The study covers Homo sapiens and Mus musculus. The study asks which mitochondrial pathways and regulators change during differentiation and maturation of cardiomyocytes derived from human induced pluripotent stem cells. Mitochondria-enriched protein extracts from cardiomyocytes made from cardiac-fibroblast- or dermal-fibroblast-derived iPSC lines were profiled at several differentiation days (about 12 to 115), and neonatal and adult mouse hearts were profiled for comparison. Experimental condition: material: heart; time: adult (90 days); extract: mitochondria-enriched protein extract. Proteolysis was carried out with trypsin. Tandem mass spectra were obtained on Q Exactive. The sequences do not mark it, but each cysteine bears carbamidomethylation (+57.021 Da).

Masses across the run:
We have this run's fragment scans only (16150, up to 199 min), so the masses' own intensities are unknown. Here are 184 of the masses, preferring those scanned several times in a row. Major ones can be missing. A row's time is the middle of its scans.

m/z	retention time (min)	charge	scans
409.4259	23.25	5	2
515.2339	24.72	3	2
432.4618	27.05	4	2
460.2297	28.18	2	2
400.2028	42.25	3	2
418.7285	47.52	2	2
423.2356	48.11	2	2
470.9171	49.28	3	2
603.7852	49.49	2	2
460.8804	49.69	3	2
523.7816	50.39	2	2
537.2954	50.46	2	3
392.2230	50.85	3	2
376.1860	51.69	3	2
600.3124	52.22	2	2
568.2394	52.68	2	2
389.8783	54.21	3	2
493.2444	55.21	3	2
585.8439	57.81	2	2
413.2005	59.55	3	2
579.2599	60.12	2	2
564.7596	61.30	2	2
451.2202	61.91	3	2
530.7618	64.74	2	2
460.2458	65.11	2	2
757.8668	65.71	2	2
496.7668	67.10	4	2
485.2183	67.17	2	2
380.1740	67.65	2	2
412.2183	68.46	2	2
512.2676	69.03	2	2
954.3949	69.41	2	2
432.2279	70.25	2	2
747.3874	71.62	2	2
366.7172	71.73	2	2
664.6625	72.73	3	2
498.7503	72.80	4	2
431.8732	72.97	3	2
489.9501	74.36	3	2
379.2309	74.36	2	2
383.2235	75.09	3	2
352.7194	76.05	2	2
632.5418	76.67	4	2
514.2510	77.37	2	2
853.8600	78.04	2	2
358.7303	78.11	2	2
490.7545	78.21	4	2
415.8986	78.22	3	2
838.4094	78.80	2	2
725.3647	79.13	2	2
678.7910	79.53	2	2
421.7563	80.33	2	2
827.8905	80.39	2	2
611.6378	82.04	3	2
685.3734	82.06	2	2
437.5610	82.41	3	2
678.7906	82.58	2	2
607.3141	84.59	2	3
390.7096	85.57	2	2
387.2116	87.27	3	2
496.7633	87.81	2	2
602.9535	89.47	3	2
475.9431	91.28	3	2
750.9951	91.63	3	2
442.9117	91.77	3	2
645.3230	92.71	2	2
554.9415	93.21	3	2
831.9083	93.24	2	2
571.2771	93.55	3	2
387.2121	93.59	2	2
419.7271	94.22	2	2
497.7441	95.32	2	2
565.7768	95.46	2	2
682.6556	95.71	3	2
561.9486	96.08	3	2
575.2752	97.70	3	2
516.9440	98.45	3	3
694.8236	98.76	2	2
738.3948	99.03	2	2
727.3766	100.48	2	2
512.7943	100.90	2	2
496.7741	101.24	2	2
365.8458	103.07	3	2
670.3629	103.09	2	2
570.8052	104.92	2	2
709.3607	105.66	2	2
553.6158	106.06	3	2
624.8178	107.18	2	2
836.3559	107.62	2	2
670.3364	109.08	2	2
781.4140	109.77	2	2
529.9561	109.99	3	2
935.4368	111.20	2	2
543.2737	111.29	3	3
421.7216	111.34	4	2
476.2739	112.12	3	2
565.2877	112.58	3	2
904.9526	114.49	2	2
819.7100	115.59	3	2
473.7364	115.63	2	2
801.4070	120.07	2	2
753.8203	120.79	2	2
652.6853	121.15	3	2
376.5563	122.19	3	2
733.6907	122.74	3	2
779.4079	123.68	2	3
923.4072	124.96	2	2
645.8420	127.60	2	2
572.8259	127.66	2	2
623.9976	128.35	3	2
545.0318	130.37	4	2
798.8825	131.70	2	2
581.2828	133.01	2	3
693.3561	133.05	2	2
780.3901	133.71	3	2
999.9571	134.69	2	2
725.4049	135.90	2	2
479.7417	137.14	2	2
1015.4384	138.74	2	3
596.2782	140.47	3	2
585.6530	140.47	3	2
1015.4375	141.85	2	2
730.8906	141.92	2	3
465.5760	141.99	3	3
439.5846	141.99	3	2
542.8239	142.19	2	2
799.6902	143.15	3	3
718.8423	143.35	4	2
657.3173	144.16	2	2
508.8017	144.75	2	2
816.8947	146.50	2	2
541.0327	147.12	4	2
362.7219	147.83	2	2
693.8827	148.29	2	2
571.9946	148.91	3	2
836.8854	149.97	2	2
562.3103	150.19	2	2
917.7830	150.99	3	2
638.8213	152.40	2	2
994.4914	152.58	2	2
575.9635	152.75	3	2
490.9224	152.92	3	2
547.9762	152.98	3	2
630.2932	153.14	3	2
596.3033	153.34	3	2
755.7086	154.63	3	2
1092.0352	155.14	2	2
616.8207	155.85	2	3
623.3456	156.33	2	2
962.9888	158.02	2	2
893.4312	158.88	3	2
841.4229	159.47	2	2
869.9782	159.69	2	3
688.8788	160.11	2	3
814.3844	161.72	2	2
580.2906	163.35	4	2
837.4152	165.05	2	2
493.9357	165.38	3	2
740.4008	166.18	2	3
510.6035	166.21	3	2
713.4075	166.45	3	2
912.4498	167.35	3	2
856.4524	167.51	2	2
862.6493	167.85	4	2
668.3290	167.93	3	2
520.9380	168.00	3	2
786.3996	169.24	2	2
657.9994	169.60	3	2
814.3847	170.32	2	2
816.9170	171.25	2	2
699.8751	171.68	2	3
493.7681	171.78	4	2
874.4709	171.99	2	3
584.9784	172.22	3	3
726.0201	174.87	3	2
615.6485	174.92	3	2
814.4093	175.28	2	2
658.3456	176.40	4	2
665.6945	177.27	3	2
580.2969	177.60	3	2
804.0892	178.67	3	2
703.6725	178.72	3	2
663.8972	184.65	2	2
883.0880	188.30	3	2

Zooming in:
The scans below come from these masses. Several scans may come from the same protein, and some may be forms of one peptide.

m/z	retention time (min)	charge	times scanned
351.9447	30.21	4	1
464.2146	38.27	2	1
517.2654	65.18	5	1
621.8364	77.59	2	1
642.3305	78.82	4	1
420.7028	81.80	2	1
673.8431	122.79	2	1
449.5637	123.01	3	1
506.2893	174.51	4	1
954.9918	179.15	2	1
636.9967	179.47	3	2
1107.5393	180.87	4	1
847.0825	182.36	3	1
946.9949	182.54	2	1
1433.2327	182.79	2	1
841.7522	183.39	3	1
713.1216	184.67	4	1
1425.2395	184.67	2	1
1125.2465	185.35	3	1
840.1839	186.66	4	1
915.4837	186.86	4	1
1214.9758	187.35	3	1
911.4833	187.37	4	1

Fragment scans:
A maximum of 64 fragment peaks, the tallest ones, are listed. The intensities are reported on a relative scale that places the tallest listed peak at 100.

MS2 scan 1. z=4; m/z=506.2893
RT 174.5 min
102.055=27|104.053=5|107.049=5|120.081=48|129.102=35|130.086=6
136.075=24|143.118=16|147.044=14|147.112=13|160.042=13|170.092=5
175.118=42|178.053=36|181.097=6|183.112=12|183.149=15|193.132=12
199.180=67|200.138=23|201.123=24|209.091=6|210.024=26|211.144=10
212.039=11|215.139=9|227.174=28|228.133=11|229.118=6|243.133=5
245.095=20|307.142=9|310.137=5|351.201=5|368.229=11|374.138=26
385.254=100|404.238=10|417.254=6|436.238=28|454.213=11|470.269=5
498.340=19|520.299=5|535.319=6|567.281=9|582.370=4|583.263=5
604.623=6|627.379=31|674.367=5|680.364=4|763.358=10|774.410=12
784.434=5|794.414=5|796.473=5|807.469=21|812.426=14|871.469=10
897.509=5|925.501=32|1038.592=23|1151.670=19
Fragment matches: 175.12 = y(1), 385.25 = y(3), 193.13 = y(3)(2+), 498.34 = y(4), 627.38 = y(5), 774.41 = y(6), 871.47 = y(7), 436.24 = y(7)(2+), 784.43 = y(13)(2+), 227.17 = b(2), 470.27 = b(8)(2+), 1038.59 = b(9), 1151.67 = b(10), 368.23 = y(3)-NH3, 807.47 = y(7)-CH4SO, 404.24 = y(7)-CH4SO(2+), 199.18 = a(2), 374.14 = PM(+15.99)E internal, 102.06 = Imm-E, 104.05 = Imm-M
Top hit: LLEVDNRVVLPM(+15.99)ELPIR
How sure: near certain

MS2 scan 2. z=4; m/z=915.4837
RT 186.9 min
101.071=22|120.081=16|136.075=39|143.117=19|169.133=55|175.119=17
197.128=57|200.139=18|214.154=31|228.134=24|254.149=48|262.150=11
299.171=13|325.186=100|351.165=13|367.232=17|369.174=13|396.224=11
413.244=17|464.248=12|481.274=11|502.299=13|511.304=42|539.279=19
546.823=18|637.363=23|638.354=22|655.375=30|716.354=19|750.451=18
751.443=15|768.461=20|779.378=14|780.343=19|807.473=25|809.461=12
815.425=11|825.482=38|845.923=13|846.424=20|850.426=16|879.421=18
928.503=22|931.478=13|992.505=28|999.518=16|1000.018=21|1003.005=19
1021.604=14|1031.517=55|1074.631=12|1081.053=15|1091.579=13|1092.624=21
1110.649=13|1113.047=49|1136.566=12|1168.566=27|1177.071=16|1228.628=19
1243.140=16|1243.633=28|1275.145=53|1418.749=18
Fragment matches: 175.12 = y(1), 262.15 = y(2), 879.42 = y(7), 992.51 = y(8), 1091.58 = y(9), 1228.63 = y(10), 845.92 = y(14)(2+), 1003.01 = y(18)(2+), 1031.52 = y(19)(2+), 1113.05 = y(20)(2+), 1177.07 = y(21)(2+), 1275.15 = y(23)(2+), 850.43 = y(23)(3+), 299.17 = b(3), 655.38 = b(7), 768.46 = b(8), 825.48 = b(9), 1110.65 = b(12), 716.35 = y(6)-CH4SO, 815.43 = y(7)-CH4SO, 928.50 = y(8)-CH4SO, 999.52 = y(19)-CH4SO(2+), 1081.05 = y(20)-CH4SO(2+), 1168.57 = y(21)-NH3(2+), 1243.14 = y(23)-CH4SO(2+), 369.17 = b(4)-NH3, 481.27 = b(5)-H2O, 539.28 = b(6)-NH3, 637.36 = b(7)-H2O, 638.35 = b(7)-NH3, 750.45 = b(8)-H2O, 807.47 = b(9)-H2O, 1021.60 = b(11)-H2O, 101.07 = a(1), 214.15 = a(2), 169.13 = PV-CO internal, 197.13 = PV internal, 200.14 = VQ-CO internal, 228.13 = VQ internal, 325.19 = PVQ internal, 396.22 = APVQ internal, 136.08 = Imm-Y, 846.42 = y(14)(2+) iso1, 1000.02 = y(19)-CH4SO(2+) iso1, 1243.63 = y(23)-CH4SO(2+) iso1
Top hit: QLGSLGVLGITAPVQYGGSGLGYLEHVLVM(+15.99)EEISR
How sure: near certain

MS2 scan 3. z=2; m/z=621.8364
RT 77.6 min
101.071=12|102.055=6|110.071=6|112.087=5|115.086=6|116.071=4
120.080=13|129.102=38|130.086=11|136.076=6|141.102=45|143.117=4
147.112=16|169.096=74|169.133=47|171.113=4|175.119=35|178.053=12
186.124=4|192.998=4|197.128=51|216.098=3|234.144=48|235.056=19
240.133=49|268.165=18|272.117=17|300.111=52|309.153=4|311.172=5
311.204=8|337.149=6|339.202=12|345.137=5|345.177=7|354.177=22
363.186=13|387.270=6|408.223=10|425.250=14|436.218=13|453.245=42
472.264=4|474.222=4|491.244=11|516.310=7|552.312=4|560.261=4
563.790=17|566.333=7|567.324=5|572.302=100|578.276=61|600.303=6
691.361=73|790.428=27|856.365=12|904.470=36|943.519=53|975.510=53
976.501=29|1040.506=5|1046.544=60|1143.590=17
Fragment matches: 147.11 = y(1), 234.14 = y(2), 363.19 = y(3), 491.24 = y(4), 578.28 = y(5), 691.36 = y(6), 790.43 = y(7), 904.47 = y(8), 975.51 = y(9), 1046.54 = y(10), 1143.59 = y(11), 572.30 = y(11)(2+), 197.13 = b(2), 268.17 = b(3), 339.20 = b(4), 453.25 = b(5), 552.31 = b(6), 129.10 = y(1)-H2O, 130.09 = y(1)-NH3, 345.18 = y(3)-H2O, 474.22 = y(4)-NH3, 560.26 = y(5)-H2O, 563.79 = y(11)-NH3(2+), 436.22 = b(5)-NH3, 169.13 = a(2), 311.20 = a(4), 425.25 = a(5), 141.10 = PA-CO internal, 169.10 = PA internal, 216.10 = SQ internal, 240.13 = PAA internal, 345.14 = SQE internal, 354.18 = PAAN internal, 101.07 = Imm-Q, 102.06 = Imm-E
Top hit: VPAANVLSQESK
How sure: near certain

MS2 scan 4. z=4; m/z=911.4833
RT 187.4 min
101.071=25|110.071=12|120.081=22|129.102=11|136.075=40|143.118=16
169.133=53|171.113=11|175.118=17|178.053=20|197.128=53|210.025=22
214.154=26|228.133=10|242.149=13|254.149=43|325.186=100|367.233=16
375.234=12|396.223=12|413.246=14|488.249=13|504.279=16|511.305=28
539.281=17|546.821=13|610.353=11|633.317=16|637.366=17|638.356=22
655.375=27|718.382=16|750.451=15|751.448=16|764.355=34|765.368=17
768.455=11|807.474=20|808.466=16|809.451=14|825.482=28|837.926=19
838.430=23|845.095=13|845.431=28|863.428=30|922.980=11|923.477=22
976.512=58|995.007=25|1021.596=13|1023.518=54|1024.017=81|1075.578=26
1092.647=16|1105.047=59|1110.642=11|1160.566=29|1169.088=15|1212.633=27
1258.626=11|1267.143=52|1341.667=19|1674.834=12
Against scan 2, this peptide measures about 16.00 Da lighter. Recurring here: that scan's b(7), b(8), b(9), b(12) and y(1). Shifted by that mass, divided by the ion's charge: scan 2's y(7) to 863.43, y(8) to 976.51, y(9) to 1075.58, y(10) to 1212.63, y(14)(2+) to 837.93.
Fragment matches: 175.12 = y(1), 375.23 = y(3), 504.28 = y(4), 633.32 = y(5), 764.36 = y(6), 863.43 = y(7), 976.51 = y(8), 1075.58 = y(9), 1212.63 = y(10), 1341.67 = y(11), 1674.83 = y(14), 837.93 = y(14)(2+), 922.98 = y(16)(2+), 995.01 = y(18)(2+), 1023.52 = y(19)(2+), 1105.05 = y(20)(2+), 1169.09 = y(21)(2+), 1267.14 = y(23)(2+), 845.10 = y(23)(3+), 242.15 = b(2), 655.38 = b(7), 768.46 = b(8), 825.48 = b(9), 1110.64 = b(12), 1160.57 = y(21)-NH3(2+), 1258.63 = y(23)-NH3(2+), 539.28 = b(6)-NH3, 637.37 = b(7)-H2O, 638.36 = b(7)-NH3, 750.45 = b(8)-H2O, 807.47 = b(9)-H2O, 1021.60 = b(11)-H2O, 1092.65 = b(12)-H2O, 101.07 = a(1), 214.15 = a(2), 143.12 = LG-CO internal, 169.13 = PV-CO internal, 171.11 = LG internal, 197.13 = PV internal, 228.13 = VQ internal, 325.19 = PVQ internal, 396.22 = APVQ internal, 488.25 = PVQY internal, 110.07 = Imm-H, 136.08 = Imm-Y, 838.43 = y(14)(2+) iso1, 845.43 = y(23)(3+) iso1, 923.48 = y(16)(2+) iso1, 1024.02 = y(19)(2+) iso1
Top hit: QLGSLGVLGITAPVQYGGSGLGYLEHVLVMEEISR
How sure: near certain

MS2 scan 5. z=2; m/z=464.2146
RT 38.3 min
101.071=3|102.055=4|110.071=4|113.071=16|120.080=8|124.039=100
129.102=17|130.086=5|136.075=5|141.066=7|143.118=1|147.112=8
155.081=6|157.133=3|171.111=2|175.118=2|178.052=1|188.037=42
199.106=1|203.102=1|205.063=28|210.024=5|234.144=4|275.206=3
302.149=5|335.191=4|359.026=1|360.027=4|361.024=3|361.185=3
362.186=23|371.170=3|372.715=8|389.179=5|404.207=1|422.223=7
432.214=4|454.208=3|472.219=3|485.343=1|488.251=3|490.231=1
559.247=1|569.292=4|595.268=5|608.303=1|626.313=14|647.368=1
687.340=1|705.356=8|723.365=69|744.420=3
Fragment matches: 147.11 = y(1), 234.14 = y(2), 335.19 = y(3), 422.22 = y(4), 569.29 = y(5), 626.31 = y(6), 723.37 = y(7), 362.19 = y(7)(2+), 205.06 = b(2), 129.10 = y(1)-H2O, 130.09 = y(1)-NH3, 203.10 = y(4)-NH3(2+), 608.30 = y(6)-H2O, 705.36 = y(7)-H2O, 141.07 = b(2)-CH4SO, 432.21 = precursor-CH4SO(2+), 155.08 = PG internal, 302.15 = PGF internal, 389.18 = PGFS internal, 490.23 = PGFST internal, 120.08 = Imm-F
Top hit: GM(+15.99)PGFSTSK
How sure: near certain

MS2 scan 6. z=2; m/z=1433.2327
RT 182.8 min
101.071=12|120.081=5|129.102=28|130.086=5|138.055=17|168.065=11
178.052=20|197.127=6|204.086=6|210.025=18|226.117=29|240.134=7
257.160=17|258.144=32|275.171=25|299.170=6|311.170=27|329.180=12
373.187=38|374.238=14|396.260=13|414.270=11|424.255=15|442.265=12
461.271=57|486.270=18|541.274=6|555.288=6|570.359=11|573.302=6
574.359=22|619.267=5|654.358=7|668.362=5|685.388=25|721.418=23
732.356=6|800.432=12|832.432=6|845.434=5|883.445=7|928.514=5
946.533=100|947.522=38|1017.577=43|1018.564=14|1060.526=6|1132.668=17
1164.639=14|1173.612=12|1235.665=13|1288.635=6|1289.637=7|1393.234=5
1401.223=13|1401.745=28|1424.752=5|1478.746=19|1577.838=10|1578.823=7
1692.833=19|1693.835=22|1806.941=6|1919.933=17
Fragment matches: 275.17 = y(2), 374.24 = y(3), 461.27 = y(4), 574.36 = y(5), 721.42 = y(6), 946.53 = y(8), 1017.58 = y(9), 1164.64 = y(10), 1235.67 = y(11), 1478.75 = y(13), 1577.84 = y(14), 1692.83 = y(15), 329.18 = b(4), 442.27 = b(5), 570.36 = b(6), 685.39 = b(7), 832.43 = b(8), 1060.53 = b(10), 1173.61 = b(11), 1288.64 = b(12), 1919.93 = b(18), 129.10 = y(1)-H2O, 130.09 = y(1)-NH3, 257.16 = y(2)-H2O, 258.14 = y(2)-NH3, 928.51 = y(8)-H2O, 311.17 = b(4)-H2O, 424.26 = b(5)-H2O, 668.36 = b(7)-NH3, 883.45 = b(9)-CH4SO, 101.07 = a(2), 414.27 = a(5), 1424.75 = precursor-NH3(2+), 226.12 = PQ internal, 373.19 = PQF internal, 486.27 = PQFL internal, 573.30 = PQFLS internal, 120.08 = Imm-F, 1289.64 = b(12) iso1, 1693.84 = y(15) iso1
Top hit: AGLSLKDM(+15.99)DLIDVNEAFAPQFLSVQK
How sure: near certain

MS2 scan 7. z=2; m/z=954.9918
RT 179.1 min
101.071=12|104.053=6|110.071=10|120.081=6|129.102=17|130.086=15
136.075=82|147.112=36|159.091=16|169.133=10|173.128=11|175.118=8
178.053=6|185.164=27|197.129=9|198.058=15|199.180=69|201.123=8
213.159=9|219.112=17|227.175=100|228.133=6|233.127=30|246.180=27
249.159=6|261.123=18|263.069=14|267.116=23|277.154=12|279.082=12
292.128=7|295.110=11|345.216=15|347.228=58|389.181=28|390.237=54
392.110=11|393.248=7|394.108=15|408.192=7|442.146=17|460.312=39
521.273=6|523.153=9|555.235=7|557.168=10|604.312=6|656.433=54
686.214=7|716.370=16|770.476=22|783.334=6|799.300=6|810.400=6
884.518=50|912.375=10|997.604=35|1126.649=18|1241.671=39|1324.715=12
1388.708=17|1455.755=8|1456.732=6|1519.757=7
Fragment matches: 147.11 = y(1), 246.18 = y(2), 347.23 = y(3), 460.31 = y(4), 656.43 = y(6), 770.48 = y(7), 884.52 = y(8), 997.60 = y(9), 1126.65 = y(10), 1241.67 = y(11), 1388.71 = y(12), 1519.76 = y(13), 227.18 = b(2), 390.24 = b(3), 521.27 = b(4), 783.33 = b(6), 912.38 = b(7), 129.10 = y(1)-H2O, 130.09 = y(1)-NH3, 1324.72 = y(12)-CH4SO, 1455.76 = y(13)-CH4SO, 604.31 = b(5)-CH4SO, 199.18 = a(2), 169.13 = PV-CO internal, 173.13 = TV-CO internal, 185.16 = VL-CO internal, 197.13 = PV internal, 201.12 = TV internal, 213.16 = VL internal, 228.13 = IN internal, 249.16 = LY-CO internal, 263.07 = M(+15.99)D internal, 267.12 = YM-CO internal, 277.15 = LY internal, 279.08 = MM(+15.99) internal, 295.11 = YM internal, 392.11 = M(+15.99)DE internal, 394.11 = MM(+15.99)D internal, 408.19 = LYM internal, 442.15 = YMM(+15.99) internal, 523.15 = MM(+15.99)DE internal, 557.17 = YMM(+15.99)D internal, 104.05 = Imm-M, 136.08 = Imm-Y
Top hit: ILYMM(+15.99)DEINNPVLTVK
How sure: near certain

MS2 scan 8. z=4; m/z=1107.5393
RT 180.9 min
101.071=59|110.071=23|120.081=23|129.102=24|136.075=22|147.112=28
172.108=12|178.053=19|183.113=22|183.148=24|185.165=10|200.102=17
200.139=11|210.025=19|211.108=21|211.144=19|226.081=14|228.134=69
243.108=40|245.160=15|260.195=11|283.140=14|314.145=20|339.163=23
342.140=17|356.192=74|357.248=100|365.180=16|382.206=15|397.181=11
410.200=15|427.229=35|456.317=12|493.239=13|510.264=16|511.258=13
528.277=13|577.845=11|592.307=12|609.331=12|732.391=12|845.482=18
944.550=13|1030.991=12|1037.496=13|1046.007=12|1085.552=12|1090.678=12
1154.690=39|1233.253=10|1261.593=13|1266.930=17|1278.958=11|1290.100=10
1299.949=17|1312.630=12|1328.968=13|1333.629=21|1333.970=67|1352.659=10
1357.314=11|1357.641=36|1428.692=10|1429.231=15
Fragment matches: 147.11 = y(1), 260.20 = y(2), 357.25 = y(3), 456.32 = y(4), 732.39 = y(6), 845.48 = y(7), 944.55 = y(8), 1154.69 = y(10), 577.85 = y(10)(2+), 1046.01 = y(18)(2+), 228.13 = b(2), 356.19 = b(3), 427.23 = b(4), 528.28 = b(5), 1085.55 = b(10), 1357.64 = b(36)(3+), 129.10 = y(1)-H2O, 1090.68 = y(10)-CH4SO, 1037.50 = y(18)-NH3(2+), 211.11 = b(2)-NH3, 339.16 = b(3)-NH3, 410.20 = b(4)-NH3, 510.26 = b(5)-H2O, 511.26 = b(5)-NH3, 609.33 = b(6)-H2O, 200.14 = a(2), 172.11 = QA-CO internal, 183.15 = PI-CO internal, 200.10 = QA internal, 211.14 = PI internal, 243.11 = NQ internal, 314.15 = NQA internal, 101.07 = Imm-Q, 110.07 = Imm-H, 120.08 = Imm-F, 136.08 = Imm-Y
Top hit: LNQATVTSNRPGLFYGQCSEICGSNHSFM(+15.99)PIVLEM(+15.99)VPLK
How sure: very likely

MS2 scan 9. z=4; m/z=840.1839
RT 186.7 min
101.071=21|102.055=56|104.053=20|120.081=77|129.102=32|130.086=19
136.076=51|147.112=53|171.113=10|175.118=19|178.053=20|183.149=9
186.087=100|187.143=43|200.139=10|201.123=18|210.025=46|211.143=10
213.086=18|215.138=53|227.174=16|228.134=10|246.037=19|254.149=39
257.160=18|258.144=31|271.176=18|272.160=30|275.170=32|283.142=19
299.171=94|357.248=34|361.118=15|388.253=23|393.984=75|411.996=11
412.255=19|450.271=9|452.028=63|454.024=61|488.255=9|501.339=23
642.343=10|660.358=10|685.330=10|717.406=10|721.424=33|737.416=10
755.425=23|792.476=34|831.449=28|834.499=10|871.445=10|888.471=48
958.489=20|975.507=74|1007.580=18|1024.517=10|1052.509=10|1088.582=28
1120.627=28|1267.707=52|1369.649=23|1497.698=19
Fragment matches: 147.11 = y(1), 275.17 = y(2), 388.25 = y(3), 501.34 = y(4), 717.41 = y(6), 831.45 = y(7), 888.47 = y(8), 975.51 = y(9), 488.26 = y(9)(2+), 1088.58 = y(10), 215.14 = b(2), 272.16 = b(3), 660.36 = b(7), 129.10 = y(1)-H2O, 130.09 = y(1)-NH3, 257.16 = y(2)-H2O, 258.14 = y(2)-NH3, 871.45 = y(8)-NH3, 958.49 = y(9)-NH3, 254.15 = b(3)-H2O, 642.34 = b(7)-H2O, 755.43 = b(8)-H2O, 187.14 = a(2), 101.07 = Imm-Q, 102.06 = Imm-E, 104.05 = Imm-M, 120.08 = Imm-F
Top hit: LTGLTSSIPDMILGHLFSQEELSGNSELIQK
How sure: very likely

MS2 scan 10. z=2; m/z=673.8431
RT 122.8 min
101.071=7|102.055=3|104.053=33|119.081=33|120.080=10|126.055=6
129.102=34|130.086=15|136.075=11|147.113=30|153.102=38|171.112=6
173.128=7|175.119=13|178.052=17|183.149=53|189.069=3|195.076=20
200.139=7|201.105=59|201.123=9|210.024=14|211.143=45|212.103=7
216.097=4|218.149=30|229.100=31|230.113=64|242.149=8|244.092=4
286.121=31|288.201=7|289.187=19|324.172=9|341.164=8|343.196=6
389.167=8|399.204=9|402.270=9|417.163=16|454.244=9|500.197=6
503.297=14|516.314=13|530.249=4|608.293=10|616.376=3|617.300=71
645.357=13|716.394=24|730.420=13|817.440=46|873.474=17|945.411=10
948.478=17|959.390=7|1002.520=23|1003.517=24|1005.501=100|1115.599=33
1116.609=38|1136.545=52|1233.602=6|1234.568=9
Fragment matches: 147.11 = y(1), 218.15 = y(2), 289.19 = y(3), 402.27 = y(4), 516.31 = y(5), 645.36 = y(6), 716.39 = y(7), 817.44 = y(8), 948.48 = y(9), 1005.50 = y(10), 1136.55 = y(11), 1233.60 = y(12), 617.30 = y(12)(2+), 211.14 = b(2), 399.20 = b(4), 530.25 = b(5), 945.41 = b(9), 129.10 = y(1)-H2O, 130.09 = y(1)-NH3, 200.14 = y(2)-H2O, 201.12 = y(2)-NH3, 608.29 = y(12)-H2O(2+), 324.17 = b(3)-H2O, 183.15 = a(2), 189.07 = MG internal, 201.11 = PM-CO internal, 216.10 = EN-CO internal, 229.10 = PM internal, 244.09 = EN internal, 286.12 = PMG internal, 417.16 = PMGM internal, 102.06 = Imm-E, 104.05 = Imm-M
Top hit: LPMGMTAENLAAK
How sure: near certain

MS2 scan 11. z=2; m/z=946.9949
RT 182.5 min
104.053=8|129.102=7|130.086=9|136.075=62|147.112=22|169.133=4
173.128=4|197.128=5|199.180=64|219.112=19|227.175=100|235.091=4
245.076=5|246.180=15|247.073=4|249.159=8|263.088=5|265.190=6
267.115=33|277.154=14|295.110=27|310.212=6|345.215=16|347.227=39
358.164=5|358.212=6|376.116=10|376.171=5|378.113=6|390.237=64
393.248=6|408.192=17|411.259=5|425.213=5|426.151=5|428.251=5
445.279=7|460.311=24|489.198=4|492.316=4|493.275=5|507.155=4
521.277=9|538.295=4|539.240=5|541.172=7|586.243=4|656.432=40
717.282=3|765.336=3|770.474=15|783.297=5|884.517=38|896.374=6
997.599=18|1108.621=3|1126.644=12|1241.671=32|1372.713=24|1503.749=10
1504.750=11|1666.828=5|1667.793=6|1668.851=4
Relative to scan 7, this peptide measures about 15.99 Da lighter. The peaks in common include that scan's y(3), y(4), y(6), y(7), y(8), y(9), y(10) and y(11). Moved by the same mass: scan 7's y(12) to 1372.71, y(13) to 1503.75.
Fragment matches: 147.11 = y(1), 246.18 = y(2), 347.23 = y(3), 460.31 = y(4), 656.43 = y(6), 770.47 = y(7), 884.52 = y(8), 997.60 = y(9), 1126.64 = y(10), 1241.67 = y(11), 1372.71 = y(12), 1503.75 = y(13), 227.18 = b(2), 390.24 = b(3), 521.28 = b(4), 129.10 = y(1)-H2O, 130.09 = y(1)-NH3, 199.18 = a(2), 169.13 = PV-CO internal, 197.13 = PV internal, 235.09 = MM-CO internal, 245.08 = DE internal, 247.07 = MD internal, 249.16 = LY-CO internal, 263.09 = MM internal, 267.12 = YM-CO internal, 277.15 = LY internal, 295.11 = YM internal, 310.21 = PVL internal, 376.12 = MDE internal, 378.11 = MMD internal, 408.19 = LYM internal, 411.26 = PVLT internal, 425.21 = NNPV internal, 426.15 = YMM internal, 489.20 = MDEI internal, 507.16 = MMDE internal, 104.05 = Imm-M, 136.08 = Imm-Y, 1504.75 = y(13) iso1
Top hit: ILYMMDEINNPVLTVK
How sure: near certain

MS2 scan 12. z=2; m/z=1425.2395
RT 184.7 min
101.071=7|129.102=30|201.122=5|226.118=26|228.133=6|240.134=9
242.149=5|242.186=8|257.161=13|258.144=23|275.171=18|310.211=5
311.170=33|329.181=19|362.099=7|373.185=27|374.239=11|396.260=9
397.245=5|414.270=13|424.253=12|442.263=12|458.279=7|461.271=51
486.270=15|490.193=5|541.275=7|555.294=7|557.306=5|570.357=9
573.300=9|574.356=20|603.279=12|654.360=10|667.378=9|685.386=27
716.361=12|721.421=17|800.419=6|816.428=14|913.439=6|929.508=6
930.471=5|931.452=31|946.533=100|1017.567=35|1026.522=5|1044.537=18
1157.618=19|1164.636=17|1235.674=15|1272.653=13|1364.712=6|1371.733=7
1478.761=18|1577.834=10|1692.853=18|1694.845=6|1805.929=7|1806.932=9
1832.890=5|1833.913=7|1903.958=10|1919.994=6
Compared with scan 6, the neutral mass is about 15.99 Da lighter. Recurring here: scan 6's y(6), y(8), y(9), y(10), y(11), y(13), y(14) and y(15). Moved by the same mass: scan 6's b(8) to 816.43, b(10) to 1044.54, b(11) to 1157.62, b(12) to 1272.65, b(18) to 1903.96.
Fragment matches: 275.17 = y(2), 374.24 = y(3), 461.27 = y(4), 574.36 = y(5), 721.42 = y(6), 946.53 = y(8), 1017.57 = y(9), 1164.64 = y(10), 1235.67 = y(11), 1364.71 = y(12), 1478.76 = y(13), 1577.83 = y(14), 1692.85 = y(15), 1805.93 = y(16), 242.15 = b(3), 329.18 = b(4), 442.26 = b(5), 570.36 = b(6), 685.39 = b(7), 816.43 = b(8), 931.45 = b(9), 1044.54 = b(10), 1157.62 = b(11), 1272.65 = b(12), 1832.89 = b(17), 1903.96 = b(18), 129.10 = y(1)-H2O, 257.16 = y(2)-H2O, 258.14 = y(2)-NH3, 929.51 = y(8)-NH3, 311.17 = b(4)-H2O, 424.25 = b(5)-H2O, 667.38 = b(7)-H2O, 913.44 = b(9)-H2O, 1026.52 = b(10)-H2O, 101.07 = a(2), 414.27 = a(5), 201.12 = LS internal, 226.12 = PQ internal, 228.13 = VQ internal, 242.19 = LK internal, 362.10 = DMD internal, 373.19 = PQF internal, 486.27 = PQFL internal, 490.19 = KDMD internal, 573.30 = PQFLS internal, 1806.93 = y(16) iso1
Top hit: AGLSLKDMDLIDVNEAFAPQFLSVQK
How sure: near certain

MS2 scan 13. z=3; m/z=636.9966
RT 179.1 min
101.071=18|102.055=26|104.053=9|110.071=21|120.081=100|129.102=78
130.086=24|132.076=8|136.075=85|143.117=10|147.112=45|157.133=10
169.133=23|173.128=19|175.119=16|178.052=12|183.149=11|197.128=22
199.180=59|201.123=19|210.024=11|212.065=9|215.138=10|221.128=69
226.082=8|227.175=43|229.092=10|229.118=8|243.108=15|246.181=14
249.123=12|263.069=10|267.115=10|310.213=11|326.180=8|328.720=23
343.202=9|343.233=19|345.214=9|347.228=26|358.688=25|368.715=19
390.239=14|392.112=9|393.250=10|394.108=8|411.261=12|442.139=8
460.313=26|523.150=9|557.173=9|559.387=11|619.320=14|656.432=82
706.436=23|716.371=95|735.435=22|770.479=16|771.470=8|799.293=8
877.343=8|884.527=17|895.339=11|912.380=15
Same neutral mass as scan 7, in a different charge state and at about the same time. The peaks in common include scan 7's b(3), b(7), y(1), y(2), y(3), y(4), y(6) and y(7).
Fragment matches: 147.11 = y(1), 246.18 = y(2), 347.23 = y(3), 460.31 = y(4), 656.43 = y(6), 328.72 = y(6)(2+), 770.48 = y(7), 227.18 = b(2), 390.24 = b(3), 912.38 = b(7), 129.10 = y(1)-H2O, 130.09 = y(1)-NH3, 199.18 = a(2), 310.21 = PVL internal, 392.11 = M(+15.99)DE internal, 394.11 = MM(+15.99)D internal, 411.26 = PVLT internal, 523.15 = MM(+15.99)DE internal, 557.17 = YMM(+15.99)D internal, 102.06 = Imm-E, 104.05 = Imm-M, 136.08 = Imm-Y
Top hit: ILYMM(+15.99)DEINNPVLTVK
How sure: toss-up
Also possible: ILYM(+15.99)MDEINNPVLTVK (long shot)
The fragments leave the site open.

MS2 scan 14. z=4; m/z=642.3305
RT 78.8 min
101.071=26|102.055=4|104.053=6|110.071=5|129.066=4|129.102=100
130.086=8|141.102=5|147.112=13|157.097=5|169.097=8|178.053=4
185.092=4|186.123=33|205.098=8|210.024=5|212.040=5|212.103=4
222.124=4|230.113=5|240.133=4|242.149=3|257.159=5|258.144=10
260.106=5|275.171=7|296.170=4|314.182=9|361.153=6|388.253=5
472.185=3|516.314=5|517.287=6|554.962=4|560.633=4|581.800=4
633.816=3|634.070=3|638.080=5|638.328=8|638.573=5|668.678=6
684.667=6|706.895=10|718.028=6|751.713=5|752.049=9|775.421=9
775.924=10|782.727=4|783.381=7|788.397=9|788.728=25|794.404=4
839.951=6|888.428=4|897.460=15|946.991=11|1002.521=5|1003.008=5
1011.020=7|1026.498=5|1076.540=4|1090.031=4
Fragment matches: 147.11 = y(1), 275.17 = y(2), 388.25 = y(3), 516.31 = y(4), 706.90 = y(12)(2+), 775.42 = y(13)(2+), 517.29 = y(13)(3+), 839.95 = y(14)(2+), 897.46 = y(15)(2+), 946.99 = y(16)(2+), 1011.02 = y(17)(2+), 1076.54 = y(18)(2+), 718.03 = y(18)(3+), 751.71 = y(19)(3+), 794.40 = y(20)(3+), 186.12 = b(2), 314.18 = b(3), 888.43 = b(8), 1090.03 = b(19)(2+), 129.10 = y(1)-H2O, 130.09 = y(1)-NH3, 257.16 = y(2)-H2O, 258.14 = y(2)-NH3, 1002.52 = y(17)-NH3(2+), 169.10 = b(2)-NH3, 296.17 = b(3)-H2O, 638.08 = precursor-NH3(4+), 361.15 = QTM internal, 101.07 = Imm-Q, 102.06 = Imm-E, 104.05 = Imm-M, 110.07 = Imm-H, 638.33 = precursor-NH3(4+) iso1, 752.05 = y(19)(3+) iso1, 775.92 = y(13)(2+) iso1
Top hit: GKQTMQVDEHARPQTTLEQLQK
How sure: near certain

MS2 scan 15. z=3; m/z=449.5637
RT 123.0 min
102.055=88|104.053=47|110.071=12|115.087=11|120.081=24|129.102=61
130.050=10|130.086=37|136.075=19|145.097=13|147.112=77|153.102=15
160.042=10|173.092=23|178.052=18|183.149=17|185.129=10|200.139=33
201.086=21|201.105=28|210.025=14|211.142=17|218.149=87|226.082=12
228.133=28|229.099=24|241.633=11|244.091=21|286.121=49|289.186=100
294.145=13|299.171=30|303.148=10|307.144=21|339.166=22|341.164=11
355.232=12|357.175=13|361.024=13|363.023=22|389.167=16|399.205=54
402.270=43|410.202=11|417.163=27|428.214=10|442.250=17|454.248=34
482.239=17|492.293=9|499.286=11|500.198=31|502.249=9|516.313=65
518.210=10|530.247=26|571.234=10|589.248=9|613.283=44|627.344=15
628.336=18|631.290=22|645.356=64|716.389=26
Same neutral mass as scan 10, in a different charge state and at about the same time. The peaks in common include that scan's b(5), y(1), y(2), y(3), y(4), y(5), y(6) and y(7).
Fragment matches: 147.11 = y(1), 218.15 = y(2), 289.19 = y(3), 145.10 = y(3)(2+), 402.27 = y(4), 516.31 = y(5), 645.36 = y(6), 716.39 = y(7), 211.14 = b(2), 399.21 = b(4), 530.25 = b(5), 631.29 = b(6), 129.10 = y(1)-H2O, 130.09 = y(1)-NH3, 200.14 = y(2)-H2O, 499.29 = y(5)-NH3, 627.34 = y(6)-H2O, 613.28 = b(6)-H2O, 183.15 = a(2), 502.25 = a(5), 173.09 = TA internal, 185.13 = LA internal, 201.09 = AE internal, 201.11 = PM-CO internal, 226.08 = EN-H2O internal, 228.13 = NL internal, 229.10 = PM internal, 244.09 = EN internal, 286.12 = PMG internal, 299.17 = NLA internal, 339.17 = ENL-H2O internal, 357.18 = ENL internal, 417.16 = PMGM internal, 428.21 = AENL internal, 518.21 = PMGMT internal, 589.25 = PMGMTA internal, 102.06 = Imm-E, 104.05 = Imm-M
Top hit: LPMGMTAENLAAK
How sure: near certain

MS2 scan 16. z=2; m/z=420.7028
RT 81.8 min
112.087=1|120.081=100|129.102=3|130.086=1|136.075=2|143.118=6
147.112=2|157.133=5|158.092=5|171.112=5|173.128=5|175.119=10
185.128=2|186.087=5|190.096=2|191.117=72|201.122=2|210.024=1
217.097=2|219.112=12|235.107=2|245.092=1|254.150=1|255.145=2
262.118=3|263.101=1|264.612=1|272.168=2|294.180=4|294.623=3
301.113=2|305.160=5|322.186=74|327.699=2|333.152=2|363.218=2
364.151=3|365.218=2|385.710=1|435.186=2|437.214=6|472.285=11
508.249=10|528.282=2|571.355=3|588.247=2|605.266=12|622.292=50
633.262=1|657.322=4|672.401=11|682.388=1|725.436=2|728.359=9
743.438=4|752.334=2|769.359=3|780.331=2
Fragment matches: 175.12 = y(1), 322.19 = y(2), 437.21 = y(3), 508.25 = y(4), 622.29 = y(5), 769.36 = y(6), 219.11 = b(2), 333.15 = b(3), 158.09 = y(1)-NH3, 605.27 = y(5)-NH3, 752.33 = y(6)-NH3, 191.12 = a(2), 305.16 = a(3), 186.09 = NA internal, 235.11 = DF-CO internal, 262.12 = FN internal, 263.10 = DF internal, 301.11 = NAD internal, 112.09 = Imm-R-NH3, 120.08 = Imm-F
Top hit: AFNADFR
How sure: near certain
Probably mixed in: IAEYAFK, 2+, precursor 421.23. Ions: 147.11 = y(1), 185.13 = b(2), 294.18 = y(2), 365.22 = y(3), 528.28 = y(4), 657.32 = y(5), 728.36 = y(6)

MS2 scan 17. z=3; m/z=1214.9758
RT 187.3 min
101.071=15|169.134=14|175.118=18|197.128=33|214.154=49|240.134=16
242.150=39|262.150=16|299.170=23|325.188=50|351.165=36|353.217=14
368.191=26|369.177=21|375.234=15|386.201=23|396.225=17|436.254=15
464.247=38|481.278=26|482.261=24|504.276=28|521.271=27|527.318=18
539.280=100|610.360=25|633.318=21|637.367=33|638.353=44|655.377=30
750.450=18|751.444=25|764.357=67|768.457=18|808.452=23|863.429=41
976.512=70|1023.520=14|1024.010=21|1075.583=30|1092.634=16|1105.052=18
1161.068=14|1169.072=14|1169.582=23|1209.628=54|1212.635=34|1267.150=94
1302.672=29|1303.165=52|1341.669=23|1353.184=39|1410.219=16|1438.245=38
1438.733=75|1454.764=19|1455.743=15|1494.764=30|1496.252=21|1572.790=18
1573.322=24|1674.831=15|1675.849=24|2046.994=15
The same neutral mass as scan 4, in a different charge state and at about the same time. Recurring here: that scan's y(9), y(10), y(11), y(14), y(19)(2+), y(20)(2+), y(21)(2+) and y(23)(2+).
Fragment matches: 175.12 = y(1), 262.15 = y(2), 375.23 = y(3), 504.28 = y(4), 633.32 = y(5), 764.36 = y(6), 863.43 = y(7), 976.51 = y(8), 1075.58 = y(9), 1212.64 = y(10), 1341.67 = y(11), 1454.76 = y(12), 1674.83 = y(14), 1023.52 = y(19)(2+), 1105.05 = y(20)(2+), 1169.07 = y(21)(2+), 1267.15 = y(23)(2+), 1302.67 = y(24)(2+), 1353.18 = y(25)(2+), 1438.25 = y(27)(2+), 1494.76 = y(28)(2+), 242.15 = b(2), 299.17 = b(3), 386.20 = b(4), 655.38 = b(7), 768.46 = b(8), 368.19 = b(4)-H2O, 369.18 = b(4)-NH3, 481.28 = b(5)-H2O, 482.26 = b(5)-NH3, 539.28 = b(6)-NH3, 637.37 = b(7)-H2O, 638.35 = b(7)-NH3, 750.45 = b(8)-H2O, 751.44 = b(8)-NH3, 808.45 = b(9)-NH3, 1092.63 = b(12)-H2O, 101.07 = a(1), 214.15 = a(2), 169.13 = PV-CO internal, 197.13 = PV internal, 325.19 = PVQ internal, 396.23 = APVQ internal, 1169.58 = y(21)(2+) iso1, 1303.17 = y(24)(2+) iso1, 1675.85 = y(14) iso1
Top hit: QLGSLGVLGITAPVQYGGSGLGYLEHVLVMEEISR
How sure: near certain

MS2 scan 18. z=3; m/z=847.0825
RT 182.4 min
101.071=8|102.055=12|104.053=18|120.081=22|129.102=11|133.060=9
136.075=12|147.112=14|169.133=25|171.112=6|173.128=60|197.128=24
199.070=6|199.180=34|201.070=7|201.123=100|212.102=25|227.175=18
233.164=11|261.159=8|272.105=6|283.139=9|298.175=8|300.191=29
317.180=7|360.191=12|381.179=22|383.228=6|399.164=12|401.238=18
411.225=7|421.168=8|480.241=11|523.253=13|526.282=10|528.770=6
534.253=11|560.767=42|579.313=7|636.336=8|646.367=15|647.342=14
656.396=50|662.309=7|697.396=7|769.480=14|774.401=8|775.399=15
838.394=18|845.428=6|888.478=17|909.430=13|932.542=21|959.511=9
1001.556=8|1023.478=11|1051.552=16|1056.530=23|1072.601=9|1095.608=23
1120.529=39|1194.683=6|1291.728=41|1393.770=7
Fragment matches: 147.11 = y(1), 381.18 = y(3), 480.24 = y(4), 579.31 = y(5), 838.39 = y(8), 909.43 = y(9), 1023.48 = y(10), 1120.53 = y(11), 560.77 = y(11)(2+), 227.18 = b(2), 647.34 = b(6), 888.48 = b(9), 1001.56 = b(10), 1072.60 = b(11), 129.10 = y(1)-H2O, 317.18 = y(3)-CH4SO, 774.40 = y(8)-CH4SO, 845.43 = y(9)-CH4SO, 1056.53 = y(11)-CH4SO, 528.77 = y(11)-CH4SO(2+), 199.18 = a(2), 283.14 = PNA internal, 421.17 = SGEF internal, 102.06 = Imm-E, 104.05 = Imm-M, 120.08 = Imm-F
Top hit: LISGEFIGALAMSEPNAGSDVVSM(+15.99)K
How sure: near certain

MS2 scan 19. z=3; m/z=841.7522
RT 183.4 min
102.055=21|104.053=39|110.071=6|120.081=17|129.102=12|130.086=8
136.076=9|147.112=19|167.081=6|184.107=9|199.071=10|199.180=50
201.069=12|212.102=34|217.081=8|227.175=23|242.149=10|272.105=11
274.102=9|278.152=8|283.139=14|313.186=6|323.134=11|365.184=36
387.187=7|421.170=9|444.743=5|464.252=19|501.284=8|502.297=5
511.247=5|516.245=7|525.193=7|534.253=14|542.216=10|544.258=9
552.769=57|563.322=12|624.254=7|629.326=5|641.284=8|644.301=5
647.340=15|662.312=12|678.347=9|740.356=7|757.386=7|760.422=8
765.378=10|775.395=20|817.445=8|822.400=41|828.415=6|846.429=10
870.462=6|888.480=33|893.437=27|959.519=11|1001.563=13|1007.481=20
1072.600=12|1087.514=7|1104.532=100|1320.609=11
Against scan 18, this peptide measures about 15.99 Da lighter. Recurring here: scan 18's b(2), b(6), b(9), b(10), b(11) and y(1). Moved by the same mass: that scan's y(3) to 365.18, y(4) to 464.25, y(5) to 563.32, y(8) to 822.40, y(9) to 893.44.
Fragment matches: 147.11 = y(1), 278.15 = y(2), 365.18 = y(3), 464.25 = y(4), 563.32 = y(5), 678.35 = y(6), 765.38 = y(7), 822.40 = y(8), 893.44 = y(9), 1007.48 = y(10), 1104.53 = y(11), 552.77 = y(11)(2+), 1320.61 = y(13), 227.18 = b(2), 647.34 = b(6), 760.42 = b(7), 817.45 = b(8), 888.48 = b(9), 1001.56 = b(10), 1072.60 = b(11), 129.10 = y(1)-H2O, 130.09 = y(1)-NH3, 1087.51 = y(11)-NH3, 544.26 = y(11)-NH3(2+), 629.33 = b(6)-H2O, 870.46 = b(9)-H2O, 199.18 = a(2), 184.11 = PN-CO internal, 199.07 = SE-H2O internal, 212.10 = PN internal, 217.08 = SE internal, 242.15 = IGA internal, 274.10 = SGE internal, 283.14 = PNA internal, 313.19 = GALA internal, 387.19 = ISGE internal, 421.17 = SGEF internal, 542.22 = PNAGSD internal, 102.06 = Imm-E, 104.05 = Imm-M, 120.08 = Imm-F
Top hit: LISGEFIGALAMSEPNAGSDVVSMK
How sure: near certain

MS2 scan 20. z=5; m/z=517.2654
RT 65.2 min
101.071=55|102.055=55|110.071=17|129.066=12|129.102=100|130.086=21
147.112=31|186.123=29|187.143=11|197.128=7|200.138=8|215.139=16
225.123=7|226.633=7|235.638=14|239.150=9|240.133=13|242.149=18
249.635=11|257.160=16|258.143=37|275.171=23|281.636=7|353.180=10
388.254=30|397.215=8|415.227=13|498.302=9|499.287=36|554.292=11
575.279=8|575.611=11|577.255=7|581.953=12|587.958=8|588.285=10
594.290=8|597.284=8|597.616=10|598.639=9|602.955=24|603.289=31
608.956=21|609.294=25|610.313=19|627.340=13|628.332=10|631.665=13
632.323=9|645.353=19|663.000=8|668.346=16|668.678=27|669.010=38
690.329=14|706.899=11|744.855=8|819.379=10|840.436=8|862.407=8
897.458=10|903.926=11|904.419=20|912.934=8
Against scan 14, the neutral mass is about 16.00 Da heavier. The peaks in common include that scan's b(2), y(1), y(2), y(3), y(12)(2+) and y(15)(2+). Moved by the same mass: scan 14's b(8) to 904.42.
Fragment matches: 147.11 = y(1), 275.17 = y(2), 388.25 = y(3), 645.35 = y(5), 706.90 = y(12)(2+), 897.46 = y(15)(2+), 598.64 = y(15)(3+), 631.67 = y(16)(3+), 186.12 = b(2), 415.23 = b(4), 281.64 = b(5)(2+), 690.33 = b(6), 904.42 = b(8), 862.41 = b(15)(2+), 575.28 = b(15)(3+), 912.93 = b(16)(2+), 608.96 = b(16)(3+), 129.10 = y(1)-H2O, 130.09 = y(1)-NH3, 257.16 = y(2)-H2O, 258.14 = y(2)-NH3, 498.30 = y(4)-H2O, 499.29 = y(4)-NH3, 627.34 = y(5)-H2O, 628.33 = y(5)-NH3, 397.22 = b(4)-H2O, 577.26 = b(10)-NH3(2+), 903.93 = b(16)-H2O(2+), 101.07 = Imm-Q, 102.06 = Imm-E, 110.07 = Imm-H, 575.61 = b(15)(3+) iso1, 609.29 = b(16)(3+) iso1
Top hit: GKQTM(+15.99)QVDEHARPQTTLEQLQK
How sure: near certain

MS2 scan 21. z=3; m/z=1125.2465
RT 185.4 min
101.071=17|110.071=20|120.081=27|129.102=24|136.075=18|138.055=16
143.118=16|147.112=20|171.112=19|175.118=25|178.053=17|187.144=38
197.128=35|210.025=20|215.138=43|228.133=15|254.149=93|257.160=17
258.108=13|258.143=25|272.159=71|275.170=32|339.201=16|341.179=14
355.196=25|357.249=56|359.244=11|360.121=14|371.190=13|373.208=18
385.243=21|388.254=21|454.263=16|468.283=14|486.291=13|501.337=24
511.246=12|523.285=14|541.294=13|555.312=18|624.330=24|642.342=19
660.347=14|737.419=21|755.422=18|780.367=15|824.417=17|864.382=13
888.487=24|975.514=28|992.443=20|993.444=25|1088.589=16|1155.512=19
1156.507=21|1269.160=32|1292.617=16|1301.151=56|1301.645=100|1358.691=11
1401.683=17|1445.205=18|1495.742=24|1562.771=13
Relative to scan 9, this peptide measures about 16.01 Da heavier. Shared peaks include scan 9's b(3), b(7), y(1), y(2), y(3), y(4), y(9) and y(10).
Fragment matches: 147.11 = y(1), 275.17 = y(2), 388.25 = y(3), 501.34 = y(4), 975.51 = y(9), 1088.59 = y(10), 1301.15 = y(23)(2+), 215.14 = b(2), 272.16 = b(3), 385.24 = b(4), 486.29 = b(5), 660.35 = b(7), 129.10 = y(1)-H2O, 257.16 = y(2)-H2O, 258.14 = y(2)-NH3, 197.13 = b(2)-H2O, 254.15 = b(3)-H2O, 468.28 = b(5)-H2O, 555.31 = b(6)-H2O, 642.34 = b(7)-H2O, 755.42 = b(8)-H2O, 187.14 = a(2), 357.25 = a(4), 143.12 = GL-CO internal, 171.11 = GL internal, 258.11 = QE internal, 360.12 = PDM(+15.99) internal, 373.21 = TGLT internal, 101.07 = Imm-Q, 110.07 = Imm-H, 120.08 = Imm-F, 1301.65 = y(23)(2+) iso1
Top hit: LTGLTSSIPDM(+15.99)ILGHLFSQEELSGNSELIQK
How sure: very likely

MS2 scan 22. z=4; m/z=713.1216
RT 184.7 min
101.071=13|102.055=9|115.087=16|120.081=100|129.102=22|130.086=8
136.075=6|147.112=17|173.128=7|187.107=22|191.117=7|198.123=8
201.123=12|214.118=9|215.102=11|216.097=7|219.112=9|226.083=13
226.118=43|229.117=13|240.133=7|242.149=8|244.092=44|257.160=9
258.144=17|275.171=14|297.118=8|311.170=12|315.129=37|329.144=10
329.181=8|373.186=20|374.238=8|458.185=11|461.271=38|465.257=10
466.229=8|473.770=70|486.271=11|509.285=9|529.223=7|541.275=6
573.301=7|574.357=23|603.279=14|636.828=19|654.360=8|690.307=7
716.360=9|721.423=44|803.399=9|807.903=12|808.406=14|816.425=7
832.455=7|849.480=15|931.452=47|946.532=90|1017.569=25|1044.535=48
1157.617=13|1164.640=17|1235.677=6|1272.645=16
The same neutral mass as scan 12, in a different charge state and at about the same time. The peaks in common include scan 12's y(3), y(4), y(5), y(6), y(8), y(9), y(10) and y(11).
Fragment matches: 147.11 = y(1), 275.17 = y(2), 374.24 = y(3), 461.27 = y(4), 574.36 = y(5), 721.42 = y(6), 849.48 = y(7), 946.53 = y(8), 473.77 = y(8)(2+), 1017.57 = y(9), 509.29 = y(9)(2+), 1164.64 = y(10), 1235.68 = y(11), 242.15 = b(3), 329.18 = b(4), 816.43 = b(8), 931.45 = b(9), 466.23 = b(9)(2+), 1044.54 = b(10), 1157.62 = b(11), 1272.65 = b(12), 636.83 = b(12)(2+), 807.90 = b(15)(2+), 129.10 = y(1)-H2O, 130.09 = y(1)-NH3, 257.16 = y(2)-H2O, 258.14 = y(2)-NH3, 832.46 = y(7)-NH3, 465.26 = y(8)-NH3(2+), 311.17 = b(4)-H2O, 101.07 = a(2), 173.13 = LS-CO internal, 187.11 = SV internal, 191.12 = AF-CO internal, 198.12 = PQ-CO internal, 201.12 = LS internal, 214.12 = VN internal, 215.10 = DV internal, 216.10 = NE-CO internal, 219.11 = AF internal, 226.08 = NE-H2O internal, 226.12 = PQ internal, 229.12 = DL internal, 244.09 = NE internal, 297.12 = NEA-H2O internal, 315.13 = NEA internal, 329.14 = DVN internal, 373.19 = PQF internal, 458.19 = DVNE internal, 486.27 = PQFL internal, 573.30 = PQFLS internal, 102.06 = Imm-E, 120.08 = Imm-F, 808.41 = b(15)(2+) iso1
Top hit: AGLSLKDMDLIDVNEAFAPQFLSVQK
How sure: near certain

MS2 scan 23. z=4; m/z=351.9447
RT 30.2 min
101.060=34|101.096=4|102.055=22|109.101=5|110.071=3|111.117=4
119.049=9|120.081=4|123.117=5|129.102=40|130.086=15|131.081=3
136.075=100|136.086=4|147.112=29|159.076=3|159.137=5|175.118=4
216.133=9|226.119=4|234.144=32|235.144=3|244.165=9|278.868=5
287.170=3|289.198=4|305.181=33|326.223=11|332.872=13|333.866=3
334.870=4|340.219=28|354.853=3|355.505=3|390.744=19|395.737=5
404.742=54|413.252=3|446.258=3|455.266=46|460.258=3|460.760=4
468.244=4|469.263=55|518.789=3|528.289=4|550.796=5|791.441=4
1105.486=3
Fragment matches: 147.11 = y(1), 234.14 = y(2), 305.18 = y(3), 468.24 = y(4), 175.12 = b(4)(3+), 340.22 = b(6)(2+), 404.74 = b(7)(2+), 469.26 = b(8)(2+), 550.80 = b(9)(2+), 129.10 = y(1)-H2O, 130.09 = y(1)-NH3, 216.13 = y(2)-H2O, 287.17 = y(3)-H2O, 395.74 = b(7)-H2O(2+), 460.26 = b(8)-H2O(2+), 131.08 = AS-CO internal, 159.08 = AS internal, 102.06 = Imm-E, 136.08 = Imm-Y
Top hit: LRRPVGEEYASK
How sure: near certain

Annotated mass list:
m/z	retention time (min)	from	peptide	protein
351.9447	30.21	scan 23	LRRPVGEEYASK	Hdhd3
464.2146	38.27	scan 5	GM(+15.99)PGFSTSK	Ivd
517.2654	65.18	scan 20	GKQTM(+15.99)QVDEHARPQTTLEQLQK	Acaa2
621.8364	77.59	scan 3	VPAANVLSQESK	Ivd
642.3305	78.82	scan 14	GKQTMQVDEHARPQTTLEQLQK	Acaa2
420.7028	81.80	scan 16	AFNADFR	Ivd (or a close relative)
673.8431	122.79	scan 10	LPMGMTAENLAAK	Acaa2
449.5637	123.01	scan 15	LPMGMTAENLAAK	Acaa2
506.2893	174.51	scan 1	LLEVDNRVVLPM(+15.99)ELPIR	Mtco2
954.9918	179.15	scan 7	ILYMM(+15.99)DEINNPVLTVK	Mtco2
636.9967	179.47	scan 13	ILYMM(+15.99)DEINNPVLTVK (site uncertain)	Mtco2
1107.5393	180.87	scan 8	LNQATVTSNRPGLFYGQCSEICGSNHSFM(+15.99)PIVLEM(+15.99)VPLK	Mtco2
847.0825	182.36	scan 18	LISGEFIGALAMSEPNAGSDVVSM(+15.99)K	Ivd
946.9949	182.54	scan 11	ILYMMDEINNPVLTVK	Mtco2
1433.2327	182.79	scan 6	AGLSLKDM(+15.99)DLIDVNEAFAPQFLSVQK	Acaa2
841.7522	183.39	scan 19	LISGEFIGALAMSEPNAGSDVVSMK	Ivd
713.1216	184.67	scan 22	AGLSLKDMDLIDVNEAFAPQFLSVQK	Acaa2
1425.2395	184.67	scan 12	AGLSLKDMDLIDVNEAFAPQFLSVQK	Acaa2
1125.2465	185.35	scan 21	LTGLTSSIPDM(+15.99)ILGHLFSQEELSGNSELIQK	Ndrg2
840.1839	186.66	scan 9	LTGLTSSIPDMILGHLFSQEELSGNSELIQK	Ndrg2
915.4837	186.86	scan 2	QLGSLGVLGITAPVQYGGSGLGYLEHVLVM(+15.99)EEISR	Ivd
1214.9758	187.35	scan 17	QLGSLGVLGITAPVQYGGSGLGYLEHVLVMEEISR	Ivd
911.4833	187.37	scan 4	QLGSLGVLGITAPVQYGGSGLGYLEHVLVMEEISR	Ivd

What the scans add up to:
- Scans 1, 7, 8, 11 and 13: 3 peptides of Cytochrome c oxidase subunit 2 (Mtco2, P00405). These scans cover residues 83-98, 135-151 and 179-217 of its 227 residues.
- Scans 2, 3, 4, 5, 16, 17, 18 and 19: 5 peptides of Isovaleryl-CoA dehydrogenase, mitochondrial (Ivd, Q9JHI5). These scans cover residues 84-118, 154-178, 231-239, 261-272 and 418-424 of its 424 residues. 1 of the peptides could also come from a close relative.
- Scans 6, 10, 12, 14, 15, 20 and 22: 3 peptides of 3-ketoacyl-CoA thiolase, mitochondrial (Acaa2, Q8BWT1). These scans cover residues 159-171, 213-234 and 307-332 of its 397 residues.